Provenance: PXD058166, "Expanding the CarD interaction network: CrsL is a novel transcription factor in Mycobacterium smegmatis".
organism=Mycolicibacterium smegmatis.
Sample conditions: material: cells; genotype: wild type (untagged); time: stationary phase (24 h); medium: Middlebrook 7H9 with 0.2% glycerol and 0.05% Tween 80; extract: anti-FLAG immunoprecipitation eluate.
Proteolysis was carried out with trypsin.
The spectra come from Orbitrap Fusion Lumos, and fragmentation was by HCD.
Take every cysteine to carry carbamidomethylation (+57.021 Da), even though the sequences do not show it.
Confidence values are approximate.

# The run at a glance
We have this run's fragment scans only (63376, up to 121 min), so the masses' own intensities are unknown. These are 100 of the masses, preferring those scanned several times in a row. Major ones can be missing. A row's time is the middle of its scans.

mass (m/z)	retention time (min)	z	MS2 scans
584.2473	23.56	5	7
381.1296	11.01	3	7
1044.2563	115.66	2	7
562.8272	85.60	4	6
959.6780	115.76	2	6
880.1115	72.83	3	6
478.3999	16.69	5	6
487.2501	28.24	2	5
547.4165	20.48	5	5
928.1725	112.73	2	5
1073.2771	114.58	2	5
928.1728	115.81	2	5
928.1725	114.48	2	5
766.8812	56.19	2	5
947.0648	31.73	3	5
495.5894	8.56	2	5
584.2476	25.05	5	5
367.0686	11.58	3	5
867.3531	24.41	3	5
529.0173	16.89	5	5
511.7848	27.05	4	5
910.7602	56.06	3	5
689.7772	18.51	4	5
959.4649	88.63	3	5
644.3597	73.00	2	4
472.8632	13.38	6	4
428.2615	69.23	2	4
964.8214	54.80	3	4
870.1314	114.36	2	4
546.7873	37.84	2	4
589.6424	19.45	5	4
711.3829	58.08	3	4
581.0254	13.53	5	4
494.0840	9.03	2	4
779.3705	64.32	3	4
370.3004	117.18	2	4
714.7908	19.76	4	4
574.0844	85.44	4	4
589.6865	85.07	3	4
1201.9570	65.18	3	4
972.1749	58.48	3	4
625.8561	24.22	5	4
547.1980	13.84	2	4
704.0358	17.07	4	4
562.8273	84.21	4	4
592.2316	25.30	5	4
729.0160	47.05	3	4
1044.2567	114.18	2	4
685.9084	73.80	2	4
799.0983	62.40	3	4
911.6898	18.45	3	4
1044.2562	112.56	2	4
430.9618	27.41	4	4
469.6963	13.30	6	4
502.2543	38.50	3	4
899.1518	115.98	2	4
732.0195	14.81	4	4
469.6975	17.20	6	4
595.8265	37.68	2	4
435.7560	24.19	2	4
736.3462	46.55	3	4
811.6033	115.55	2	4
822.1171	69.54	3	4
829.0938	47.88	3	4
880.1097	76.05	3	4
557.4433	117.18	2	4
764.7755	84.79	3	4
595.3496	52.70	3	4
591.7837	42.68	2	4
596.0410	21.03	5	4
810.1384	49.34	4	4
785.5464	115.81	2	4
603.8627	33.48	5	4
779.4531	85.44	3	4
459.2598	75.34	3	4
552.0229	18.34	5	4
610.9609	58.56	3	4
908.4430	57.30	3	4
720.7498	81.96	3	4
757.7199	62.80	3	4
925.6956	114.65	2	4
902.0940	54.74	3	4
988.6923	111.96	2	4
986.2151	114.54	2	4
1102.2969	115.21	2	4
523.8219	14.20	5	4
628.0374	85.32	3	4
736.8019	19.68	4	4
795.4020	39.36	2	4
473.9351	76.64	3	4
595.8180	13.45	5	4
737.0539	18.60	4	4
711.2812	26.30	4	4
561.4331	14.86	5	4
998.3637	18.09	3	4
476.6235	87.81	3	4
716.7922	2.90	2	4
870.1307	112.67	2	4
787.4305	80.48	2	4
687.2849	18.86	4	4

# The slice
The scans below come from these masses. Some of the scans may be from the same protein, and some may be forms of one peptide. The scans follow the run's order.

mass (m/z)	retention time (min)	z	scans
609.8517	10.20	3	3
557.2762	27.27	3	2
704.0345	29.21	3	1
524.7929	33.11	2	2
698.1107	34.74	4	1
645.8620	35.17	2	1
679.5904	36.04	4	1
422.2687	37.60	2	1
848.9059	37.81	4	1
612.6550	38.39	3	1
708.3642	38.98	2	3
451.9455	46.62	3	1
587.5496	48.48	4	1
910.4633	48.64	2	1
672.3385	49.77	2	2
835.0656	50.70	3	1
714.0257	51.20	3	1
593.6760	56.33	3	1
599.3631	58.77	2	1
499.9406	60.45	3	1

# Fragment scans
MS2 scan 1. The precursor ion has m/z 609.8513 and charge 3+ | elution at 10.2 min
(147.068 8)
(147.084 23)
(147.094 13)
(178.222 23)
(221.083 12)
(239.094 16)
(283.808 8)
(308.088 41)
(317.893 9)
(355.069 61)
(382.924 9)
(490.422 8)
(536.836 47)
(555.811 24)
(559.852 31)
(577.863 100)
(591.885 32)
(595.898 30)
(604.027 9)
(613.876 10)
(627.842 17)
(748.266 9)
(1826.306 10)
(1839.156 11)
Best hit: unknown

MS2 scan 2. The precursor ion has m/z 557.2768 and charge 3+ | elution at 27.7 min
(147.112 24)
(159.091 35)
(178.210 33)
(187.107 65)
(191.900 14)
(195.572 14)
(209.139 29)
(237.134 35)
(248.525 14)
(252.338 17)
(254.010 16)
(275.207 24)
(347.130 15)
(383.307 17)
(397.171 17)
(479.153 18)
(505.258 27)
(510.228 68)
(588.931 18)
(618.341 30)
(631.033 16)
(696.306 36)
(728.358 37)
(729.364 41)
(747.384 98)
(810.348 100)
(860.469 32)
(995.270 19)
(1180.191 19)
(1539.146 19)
Best hit: HVGTDWNIEIDDKK 99%
Protein: Chaperone protein DnaK (dnaK, A0QQC8)
Peak annotations: y1+ = 147.112, W immonium = 159.091, y3-NH3++ = 187.107, a2+ = 209.139, b2+ = 237.134, y2+ = 275.207, y4+ = 505.258, b5+ = 510.228, y5+ = 618.341, b6+ = 696.306, y6+ = 747.384, b7+ = 810.348, y7+ = 860.469

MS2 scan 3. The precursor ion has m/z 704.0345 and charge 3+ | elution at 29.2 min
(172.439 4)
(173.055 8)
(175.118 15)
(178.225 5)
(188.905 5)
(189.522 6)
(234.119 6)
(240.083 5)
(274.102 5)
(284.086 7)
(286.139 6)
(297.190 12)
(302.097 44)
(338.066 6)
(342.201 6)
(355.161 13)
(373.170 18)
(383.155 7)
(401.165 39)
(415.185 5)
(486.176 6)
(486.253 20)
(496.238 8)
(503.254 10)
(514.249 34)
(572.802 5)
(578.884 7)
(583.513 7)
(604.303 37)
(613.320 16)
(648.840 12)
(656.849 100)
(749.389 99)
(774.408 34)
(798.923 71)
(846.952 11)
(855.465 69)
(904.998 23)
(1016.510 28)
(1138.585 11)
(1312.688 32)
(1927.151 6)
Best hit: N[+0.9840]GEVLVGQPAKNQAVTNVDR 98%
Protein: Chaperone protein DnaK (dnaK, A0QQC8)
Peak annotations: b2+ = 173.055, y1+ = 175.118, a3+ = 274.102, b3-H2O+ = 284.086, GEV internal = 286.139, PAK internal = 297.190, b3+ = 302.097, EVL internal = 342.201, a4+ = 373.170, b4-H2O+ = 383.155, b4+ = 401.165, a5+ = 486.253, b5-H2O+ = 496.238, y4+ = 503.254, b5+ = 514.249, y10++ = 572.802, y5+ = 604.303, b6+ = 613.320, y12++ = 656.849, y14++ = 749.389, y7+ = 774.408, y15++ = 798.923, y16-NH3++ = 846.952, y16++ = 855.465, y17++ = 904.998, y9+ = 1016.510, y12+ = 1312.688

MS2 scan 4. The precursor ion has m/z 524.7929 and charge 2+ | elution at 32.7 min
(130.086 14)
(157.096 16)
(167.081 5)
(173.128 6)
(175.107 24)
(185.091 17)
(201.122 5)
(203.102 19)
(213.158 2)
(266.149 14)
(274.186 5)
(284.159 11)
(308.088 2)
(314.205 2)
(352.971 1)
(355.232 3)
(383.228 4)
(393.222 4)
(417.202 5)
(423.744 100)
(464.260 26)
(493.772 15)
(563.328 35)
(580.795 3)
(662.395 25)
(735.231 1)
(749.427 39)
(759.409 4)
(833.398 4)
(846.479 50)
Best hit: TTPSVVAFAR 99%
Protein: Chaperone protein DnaK (dnaK, A0QQC8)
Peak annotations: a2+ = 175.107, b2-H2O+ = 185.091, b2+ = 203.102, PSV-H2O internal = 266.149, PSV internal = 284.159, PSVV internal = 383.228, y3+ = 393.222, y8++ = 423.744, y4+ = 464.260, y5+ = 563.328, y6+ = 662.395, y7+ = 749.427, y8+ = 846.479

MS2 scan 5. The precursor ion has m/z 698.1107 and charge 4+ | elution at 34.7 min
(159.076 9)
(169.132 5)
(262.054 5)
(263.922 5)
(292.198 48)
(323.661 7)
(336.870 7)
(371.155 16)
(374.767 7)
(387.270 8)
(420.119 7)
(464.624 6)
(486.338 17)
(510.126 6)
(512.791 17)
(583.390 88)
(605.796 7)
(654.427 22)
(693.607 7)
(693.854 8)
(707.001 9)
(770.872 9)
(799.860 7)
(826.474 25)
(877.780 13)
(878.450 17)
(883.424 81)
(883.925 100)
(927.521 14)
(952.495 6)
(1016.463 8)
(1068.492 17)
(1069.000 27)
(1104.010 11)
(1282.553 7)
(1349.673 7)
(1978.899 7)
Best hit: SASEIYHVEARPQAPEPTGDAPVVLR 90%
Protein: ABC transporter, ATP-binding protein OppD (oppD, A0R260)
Peak annotations: b2+ = 159.076, y5++ = 292.198, PTGD internal = 371.155, y3+ = 387.270, y4+ = 486.338, y10++ = 512.791, y5+ = 583.390, y6+ = 654.427, precursor-H2O++++ = 693.607, precursor-NH3++++ = 693.854, y8+ = 826.474, y24+++ = 877.780, b16++ = 883.424, b16++ isotope = 883.925, y9+ = 927.521, b9+ = 1016.463, b20++ = 1068.492, b20++ isotope = 1069.000, b21++ = 1104.010

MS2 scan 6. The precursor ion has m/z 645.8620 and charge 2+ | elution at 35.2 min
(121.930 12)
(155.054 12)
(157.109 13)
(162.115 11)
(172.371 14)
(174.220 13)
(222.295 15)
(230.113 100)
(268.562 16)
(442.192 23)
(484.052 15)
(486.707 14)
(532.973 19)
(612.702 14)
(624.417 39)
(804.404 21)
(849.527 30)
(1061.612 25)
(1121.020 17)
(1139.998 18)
Best hit: RLLAAVPQPDPGG 90%
Protein: ABC transporter, ATP-binding protein OppD (oppD, A0R260)
Peak annotations: y3+ = 230.113, y5+ = 442.192, b6+ = 624.417, b8+ = 849.527, b10+ = 1061.612

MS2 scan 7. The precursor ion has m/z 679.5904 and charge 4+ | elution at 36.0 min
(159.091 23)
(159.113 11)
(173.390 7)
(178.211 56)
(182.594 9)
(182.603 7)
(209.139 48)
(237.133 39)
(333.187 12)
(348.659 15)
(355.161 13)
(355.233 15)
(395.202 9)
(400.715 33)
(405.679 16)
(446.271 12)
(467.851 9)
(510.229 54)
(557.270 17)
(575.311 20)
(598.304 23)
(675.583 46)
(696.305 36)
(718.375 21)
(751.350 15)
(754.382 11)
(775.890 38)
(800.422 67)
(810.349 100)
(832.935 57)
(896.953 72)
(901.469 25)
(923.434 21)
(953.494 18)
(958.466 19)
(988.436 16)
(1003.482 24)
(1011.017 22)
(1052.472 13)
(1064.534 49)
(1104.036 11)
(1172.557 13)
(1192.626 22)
Compared with scan 2, this peptide measures about 1045.52 Da heavier. Shared peaks include that scan's b2+, b5+, b6+ and b7+. Moved by the same mass: scan 2's y1+ to 1192.626 (y10+ here).
Best hit: HVGTDWNIEIDDKKYTPQEISAR 99%
Protein: Chaperone protein DnaK (dnaK, A0QQC8)
Peak annotations: W immonium = 159.091, a2+ = 209.139, b2+ = 237.133, y3+ = 333.187, b6++ = 348.659, PQE internal = 355.161, b4+ = 395.202, y7++ = 400.715, b7++ = 405.679, y4+ = 446.271, b5+ = 510.229, y5+ = 575.311, y15+++ = 598.304, b6+ = 696.305, y12++ = 718.375, y13++ = 775.890, y7+ = 800.422, b7+ = 810.349, y15++ = 896.953, y8+ = 901.469, b8+ = 923.434, y16++ = 953.494, b16++ = 958.466, b9+ = 1052.472, y9+ = 1064.534, y10+ = 1192.626

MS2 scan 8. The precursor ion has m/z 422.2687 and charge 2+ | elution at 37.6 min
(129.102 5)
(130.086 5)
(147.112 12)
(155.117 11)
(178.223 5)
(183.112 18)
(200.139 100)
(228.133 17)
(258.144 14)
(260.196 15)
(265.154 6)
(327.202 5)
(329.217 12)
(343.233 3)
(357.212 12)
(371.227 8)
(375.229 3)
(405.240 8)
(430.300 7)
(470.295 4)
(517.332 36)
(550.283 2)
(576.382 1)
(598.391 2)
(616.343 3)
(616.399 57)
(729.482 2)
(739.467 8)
Best hit: NLVSGLIK 99%
Protein: Decaprenyl-phosphate phosphoribosyltransferase (MSMEG_6401, A0R626)
Peak annotations: y1-H2O+ = 129.102, y1-NH3+ = 130.086, y1+ = 147.112, a2+ = 200.139, b2+ = 228.133, SGL internal = 258.144, y2+ = 260.196, b3+ = 327.202, LVSG internal = 357.212, SGLI internal = 371.227, y4+ = 430.300, y5+ = 517.332, y6-H2O+ = 598.391, y6+ = 616.399, y7+ = 729.482

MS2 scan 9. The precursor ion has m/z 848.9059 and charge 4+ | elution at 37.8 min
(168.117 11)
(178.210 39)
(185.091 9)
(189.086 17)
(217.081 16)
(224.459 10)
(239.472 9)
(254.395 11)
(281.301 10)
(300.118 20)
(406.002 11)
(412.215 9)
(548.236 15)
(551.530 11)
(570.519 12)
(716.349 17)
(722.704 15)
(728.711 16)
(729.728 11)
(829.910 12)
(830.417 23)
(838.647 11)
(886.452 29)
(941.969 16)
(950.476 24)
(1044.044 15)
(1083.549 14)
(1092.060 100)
Best hit: SETFTTADDNQPSVQIQVYQGEREIASHNK 60%
Protein: Chaperone protein DnaK (dnaK, A0QQC8), if the peptide is right
Peak annotations: PS internal = 185.091, a2+ = 189.086, b2+ = 217.081, b3-H2O+ = 300.118, QPSV internal = 412.215, b5-H2O+ = 548.236, y12++ = 716.349, y14++ = 829.910, y14++ isotope = 830.417, y15++ = 886.452, y16-NH3++ = 941.969, y16++ = 950.476, y9+ = 1083.549, y19++ = 1092.060

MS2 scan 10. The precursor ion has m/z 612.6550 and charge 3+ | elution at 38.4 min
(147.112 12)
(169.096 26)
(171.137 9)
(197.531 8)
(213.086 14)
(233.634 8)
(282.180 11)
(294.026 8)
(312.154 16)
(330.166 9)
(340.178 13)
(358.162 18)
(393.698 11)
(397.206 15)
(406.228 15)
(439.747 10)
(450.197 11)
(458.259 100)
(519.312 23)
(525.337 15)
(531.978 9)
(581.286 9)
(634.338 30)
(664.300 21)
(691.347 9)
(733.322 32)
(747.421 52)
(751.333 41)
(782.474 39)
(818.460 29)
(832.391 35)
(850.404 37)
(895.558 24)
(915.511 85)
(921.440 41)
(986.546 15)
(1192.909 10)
Best hit: [+42.0106]-TSPAHQSVAPALDLSATK 99%
Protein: Cobalt transporter subunit (CbtB) (MSMEG_6090, A0R573)
Peak annotations: y1+ = 147.112, PA internal = 169.096, b2-H2O+ = 213.086, PAL internal = 282.180, PALD internal = 397.206, y4+ = 406.228, y9++ = 458.259, y5+ = 519.312, y6+ = 634.338, b6+ = 664.300, b7-H2O+ = 733.322, y7+ = 747.421, b7+ = 751.333, y8+ = 818.460, b8-H2O+ = 832.391, b8+ = 850.404, y9+ = 915.511, b9+ = 921.440, y10+ = 986.546

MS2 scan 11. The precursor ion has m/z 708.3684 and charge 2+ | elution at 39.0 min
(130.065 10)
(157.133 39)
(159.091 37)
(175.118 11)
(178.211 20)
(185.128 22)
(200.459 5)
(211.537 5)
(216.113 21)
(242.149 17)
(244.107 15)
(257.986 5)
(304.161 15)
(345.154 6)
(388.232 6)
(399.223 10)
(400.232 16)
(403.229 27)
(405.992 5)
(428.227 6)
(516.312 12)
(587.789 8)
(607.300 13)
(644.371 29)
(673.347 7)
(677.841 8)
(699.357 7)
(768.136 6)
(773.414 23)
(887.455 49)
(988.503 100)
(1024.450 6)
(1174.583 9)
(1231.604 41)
Best hit: ALGWTNEQIVER 99%
Protein: DNA-directed RNA polymerase subunit beta (rpoB, P60281)
Peak annotations: a2+ = 157.133, W immonium = 159.091, y1+ = 175.118, b2+ = 185.128, GW-CO internal = 216.113, b3+ = 242.149, GW internal = 244.107, y2+ = 304.161, GWT internal = 345.154, a4+ = 400.232, y3+ = 403.229, b4+ = 428.227, y4+ = 516.312, y9++ = 587.789, y10-H2O++ = 607.300, y5+ = 644.371, precursor-H2O++ = 699.357, y6+ = 773.414, y7+ = 887.455, y8+ = 988.503, y9+ = 1174.583, y10+ = 1231.604

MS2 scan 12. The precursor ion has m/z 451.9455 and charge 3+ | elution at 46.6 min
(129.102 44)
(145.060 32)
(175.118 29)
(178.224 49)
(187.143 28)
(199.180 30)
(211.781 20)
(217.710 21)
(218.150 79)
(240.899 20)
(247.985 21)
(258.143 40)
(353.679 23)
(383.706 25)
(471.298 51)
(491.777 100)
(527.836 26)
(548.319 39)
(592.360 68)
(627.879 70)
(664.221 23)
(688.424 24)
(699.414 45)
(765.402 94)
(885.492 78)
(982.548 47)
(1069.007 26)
Best hit: VAELLEVVGLRR 90%
Protein: ABC transporter, ATP-binding protein OppD (oppD, A0R260)
Peak annotations: y1+ = 175.118, y8++ = 471.298, y9++ = 527.836, y10++ = 592.360, y11++ = 627.879
Probably co-isolated: SGLLPWLRPDAK (3+), giving b2+ = 145.060, y2+ = 218.150, b3+ = 258.143, y6+ = 699.414, y7+ = 885.492, y8+ = 982.548

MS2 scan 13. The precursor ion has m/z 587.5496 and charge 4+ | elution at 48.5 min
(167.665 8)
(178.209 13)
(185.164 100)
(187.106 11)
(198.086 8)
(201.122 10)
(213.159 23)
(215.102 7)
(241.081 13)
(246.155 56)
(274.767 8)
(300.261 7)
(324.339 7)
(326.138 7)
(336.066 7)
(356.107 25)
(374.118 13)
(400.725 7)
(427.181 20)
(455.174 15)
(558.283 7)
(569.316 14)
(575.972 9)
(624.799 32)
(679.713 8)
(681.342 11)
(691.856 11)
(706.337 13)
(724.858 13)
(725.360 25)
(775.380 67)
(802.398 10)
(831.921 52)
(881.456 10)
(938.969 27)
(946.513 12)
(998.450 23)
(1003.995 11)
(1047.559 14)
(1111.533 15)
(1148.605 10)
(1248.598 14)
Best hit: LVEEDVLTSIHIEEHEIDAR 99%
Protein: DNA-directed RNA polymerase subunit beta (rpoB, P60281)
Peak annotations: a2+ = 185.164, DV-CO internal = 187.106, SI internal = 201.122, b2+ = 213.159, DV internal = 215.102, y2+ = 246.155, EED-H2O internal = 356.107, EED internal = 374.118, y10++ = 624.799, y11++ = 681.342, y12++ = 724.858, y13++ = 775.380, y14++ = 831.921, y15++ = 881.456, y16++ = 938.969, y8+ = 998.450, y9+ = 1111.533, y10+ = 1248.598

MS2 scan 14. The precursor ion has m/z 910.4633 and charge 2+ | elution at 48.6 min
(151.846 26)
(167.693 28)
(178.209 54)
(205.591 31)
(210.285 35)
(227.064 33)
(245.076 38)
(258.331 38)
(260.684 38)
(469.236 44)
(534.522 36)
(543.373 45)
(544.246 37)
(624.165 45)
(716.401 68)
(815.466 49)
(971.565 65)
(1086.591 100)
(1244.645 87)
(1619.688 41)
Best hit: AFDELSADGVVLQSNVR 90%
Protein: Amidohydrolase 2 (MSMEG_4043, A0QZJ1)
Peak annotations: y6+ = 716.401, y7+ = 815.466, y9+ = 971.565, y10+ = 1086.591, y12+ = 1244.645

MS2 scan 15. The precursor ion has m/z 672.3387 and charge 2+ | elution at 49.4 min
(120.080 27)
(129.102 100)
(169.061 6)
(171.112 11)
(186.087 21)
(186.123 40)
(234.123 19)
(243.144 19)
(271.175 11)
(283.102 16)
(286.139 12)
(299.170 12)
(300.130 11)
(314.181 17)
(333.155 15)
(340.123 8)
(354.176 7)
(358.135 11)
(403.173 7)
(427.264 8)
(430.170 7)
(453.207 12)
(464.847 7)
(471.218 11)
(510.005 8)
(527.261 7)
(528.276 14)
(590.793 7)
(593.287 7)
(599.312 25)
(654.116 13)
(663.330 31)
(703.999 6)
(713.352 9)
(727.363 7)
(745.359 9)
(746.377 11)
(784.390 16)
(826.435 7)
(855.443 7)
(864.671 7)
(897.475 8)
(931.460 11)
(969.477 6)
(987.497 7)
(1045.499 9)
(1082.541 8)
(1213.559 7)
Best hit: ERAELNAEQQR 40%
Protein: HNH nuclease domain-containing protein (MSMEI_4897, I7GDC3), if the peptide is right
Peak annotations: b5+ = 599.312, precursor-H2O++ = 663.330, b6+ = 713.352, y6+ = 745.359, b7+ = 784.390, y8-H2O+ = 969.477, y8+ = 987.497

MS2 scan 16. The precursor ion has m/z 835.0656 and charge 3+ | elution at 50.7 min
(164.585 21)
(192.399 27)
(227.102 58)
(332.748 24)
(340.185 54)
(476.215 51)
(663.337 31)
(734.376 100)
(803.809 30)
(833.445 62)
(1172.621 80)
Best hit: CPLAIDECTAAEPELVAVSTNSR 60%
Protein: ABC transporter, ATP-binding protein OppD (oppD, A0R260), if the peptide is right
Peak annotations: EP internal = 227.102, PEL internal = 340.185, y6+ = 663.337, y7+ = 734.376, y8+ = 833.445, y11+ = 1172.621

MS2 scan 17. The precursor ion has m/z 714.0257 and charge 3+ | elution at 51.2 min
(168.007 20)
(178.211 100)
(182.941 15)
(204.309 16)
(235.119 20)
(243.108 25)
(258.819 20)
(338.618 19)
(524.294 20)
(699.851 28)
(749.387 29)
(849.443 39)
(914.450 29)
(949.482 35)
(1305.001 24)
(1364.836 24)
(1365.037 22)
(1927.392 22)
Best hit: NQAESLVYQTEKFVAEQR 60%
Protein: Chaperone protein DnaK (dnaK, A0QQC8), if the peptide is right
Peak annotations: b2+ = 243.108, y11++ = 699.851, y6+ = 749.387, y14++ = 849.443, y16++ = 949.482

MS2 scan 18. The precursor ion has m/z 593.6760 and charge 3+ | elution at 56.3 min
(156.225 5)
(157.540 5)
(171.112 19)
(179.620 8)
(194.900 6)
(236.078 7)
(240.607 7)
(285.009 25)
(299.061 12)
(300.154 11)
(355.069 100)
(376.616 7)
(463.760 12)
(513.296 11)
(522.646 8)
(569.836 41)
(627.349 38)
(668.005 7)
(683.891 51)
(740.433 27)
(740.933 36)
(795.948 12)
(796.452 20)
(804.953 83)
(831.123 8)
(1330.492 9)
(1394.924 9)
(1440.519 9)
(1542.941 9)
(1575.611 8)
Best hit: AVELLDLVGIAQPERR 90%
Protein: ABC transporter, ATP-binding protein OppD (oppD, A0R260)
Peak annotations: b2+ = 171.112, b3+ = 300.154, y8++ = 463.760, y9++ = 513.296, y10++ = 569.836, y11++ = 627.349, y12++ = 683.891, y13++ = 740.433, y13++ isotope = 740.933, y14-H2O++ = 795.948, y14-H2O++ isotope = 796.452, y14++ = 804.953

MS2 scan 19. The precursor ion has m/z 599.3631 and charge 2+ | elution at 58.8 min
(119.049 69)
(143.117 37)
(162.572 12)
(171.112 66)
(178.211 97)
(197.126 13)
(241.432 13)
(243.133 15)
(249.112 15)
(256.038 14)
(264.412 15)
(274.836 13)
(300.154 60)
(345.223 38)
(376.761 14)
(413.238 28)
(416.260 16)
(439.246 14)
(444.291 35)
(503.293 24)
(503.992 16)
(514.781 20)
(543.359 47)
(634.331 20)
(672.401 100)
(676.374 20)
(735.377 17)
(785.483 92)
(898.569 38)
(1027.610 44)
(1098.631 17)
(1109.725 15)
Best hit: VAELLEVVGLR 99%
Protein: ABC transporter, ATP-binding protein OppD (oppD, A0R260)
Peak annotations: a2+ = 143.117, b2+ = 171.112, EL internal = 243.133, b3+ = 300.154, y3+ = 345.223, b4+ = 413.238, y4+ = 444.291, y5+ = 543.359, y6+ = 672.401, y7+ = 785.483, y8+ = 898.569, y9+ = 1027.610
Probably co-isolated: SPSGVSSFQALTMSLAGR (3+), giving y4+ = 416.260, y5+ = 503.293, y6+ = 634.331, y7+ = 735.377

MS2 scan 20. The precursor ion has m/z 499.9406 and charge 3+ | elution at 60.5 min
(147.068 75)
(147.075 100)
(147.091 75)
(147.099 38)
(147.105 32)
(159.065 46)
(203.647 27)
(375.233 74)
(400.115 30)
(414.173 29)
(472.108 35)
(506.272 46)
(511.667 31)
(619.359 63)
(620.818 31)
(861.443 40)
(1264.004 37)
Best hit: EATIHDIVLMLSR 90%
Protein: Mycothiol-dependent maleylpyruvate isomerase metal-binding domain-containing protein (MSMEG_5349, A0R355)
Peak annotations: y3+ = 375.233, y4+ = 506.272, y5+ = 619.359, b8-H2O+ = 861.443

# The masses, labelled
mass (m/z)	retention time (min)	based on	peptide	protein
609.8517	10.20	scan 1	unassigned	-
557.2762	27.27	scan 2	HVGTDWNIEIDDKK	dnaK
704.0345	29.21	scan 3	N[+0.9840]GEVLVGQPAKNQAVTNVDR	dnaK
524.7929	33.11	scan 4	TTPSVVAFAR	dnaK
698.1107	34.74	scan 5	SASEIYHVEARPQAPEPTGDAPVVLR	oppD
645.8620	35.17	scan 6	RLLAAVPQPDPGG	oppD
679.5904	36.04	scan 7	HVGTDWNIEIDDKKYTPQEISAR	dnaK
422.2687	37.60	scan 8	NLVSGLIK	MSMEG_6401
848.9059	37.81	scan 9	SETFTTADDNQPSVQIQVYQGEREIASHNK (uncertain)	dnaK, if the peptide is right
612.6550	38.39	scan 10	[+42.0106]-TSPAHQSVAPALDLSATK	Cobalt transporter subunit (CbtB) (A0R573)
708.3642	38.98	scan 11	ALGWTNEQIVER	rpoB
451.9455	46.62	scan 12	VAELLEVVGLRR	oppD
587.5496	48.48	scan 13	LVEEDVLTSIHIEEHEIDAR	rpoB
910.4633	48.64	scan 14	AFDELSADGVVLQSNVR	Amidohydrolase 2 (A0QZJ1)
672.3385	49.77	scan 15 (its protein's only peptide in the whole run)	ERAELNAEQQR (only a guess)	HNH nuclease domain-containing protein (I7GDC3), if the peptide is right (rests on one peptide)
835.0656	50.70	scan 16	CPLAIDECTAAEPELVAVSTNSR (uncertain)	oppD, if the peptide is right
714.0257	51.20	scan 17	NQAESLVYQTEKFVAEQR (uncertain)	dnaK, if the peptide is right
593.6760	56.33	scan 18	AVELLDLVGIAQPERR	oppD
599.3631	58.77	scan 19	VAELLEVVGLR	oppD
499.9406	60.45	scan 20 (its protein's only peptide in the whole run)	EATIHDIVLMLSR	Mycothiol-dependent maleylpyruvate isomerase metal-binding domain-containing protein (A0R355) (rests on one peptide)

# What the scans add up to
- Scans 2, 3, 4 and 7: 4 peptides of Chaperone protein DnaK (dnaK, A0QQC8). These scans cover residues 35-64 and 72-94 of its 622 residues. Scans 9 and 17 may belong here too.
- Scans 5, 6, 12, 18 and 19: 5 peptides of ABC transporter, ATP-binding protein OppD (oppD, A0R260). These scans cover residues 132-147, 330-355, 483-494 and 602-614 of its 614 residues. Scan 16 may belong here too.
- Scans 11 and 13: 2 peptides of DNA-directed RNA polymerase subunit beta (rpoB, P60281). These scans cover residues 231-242 and 732-751 of its 1169 residues.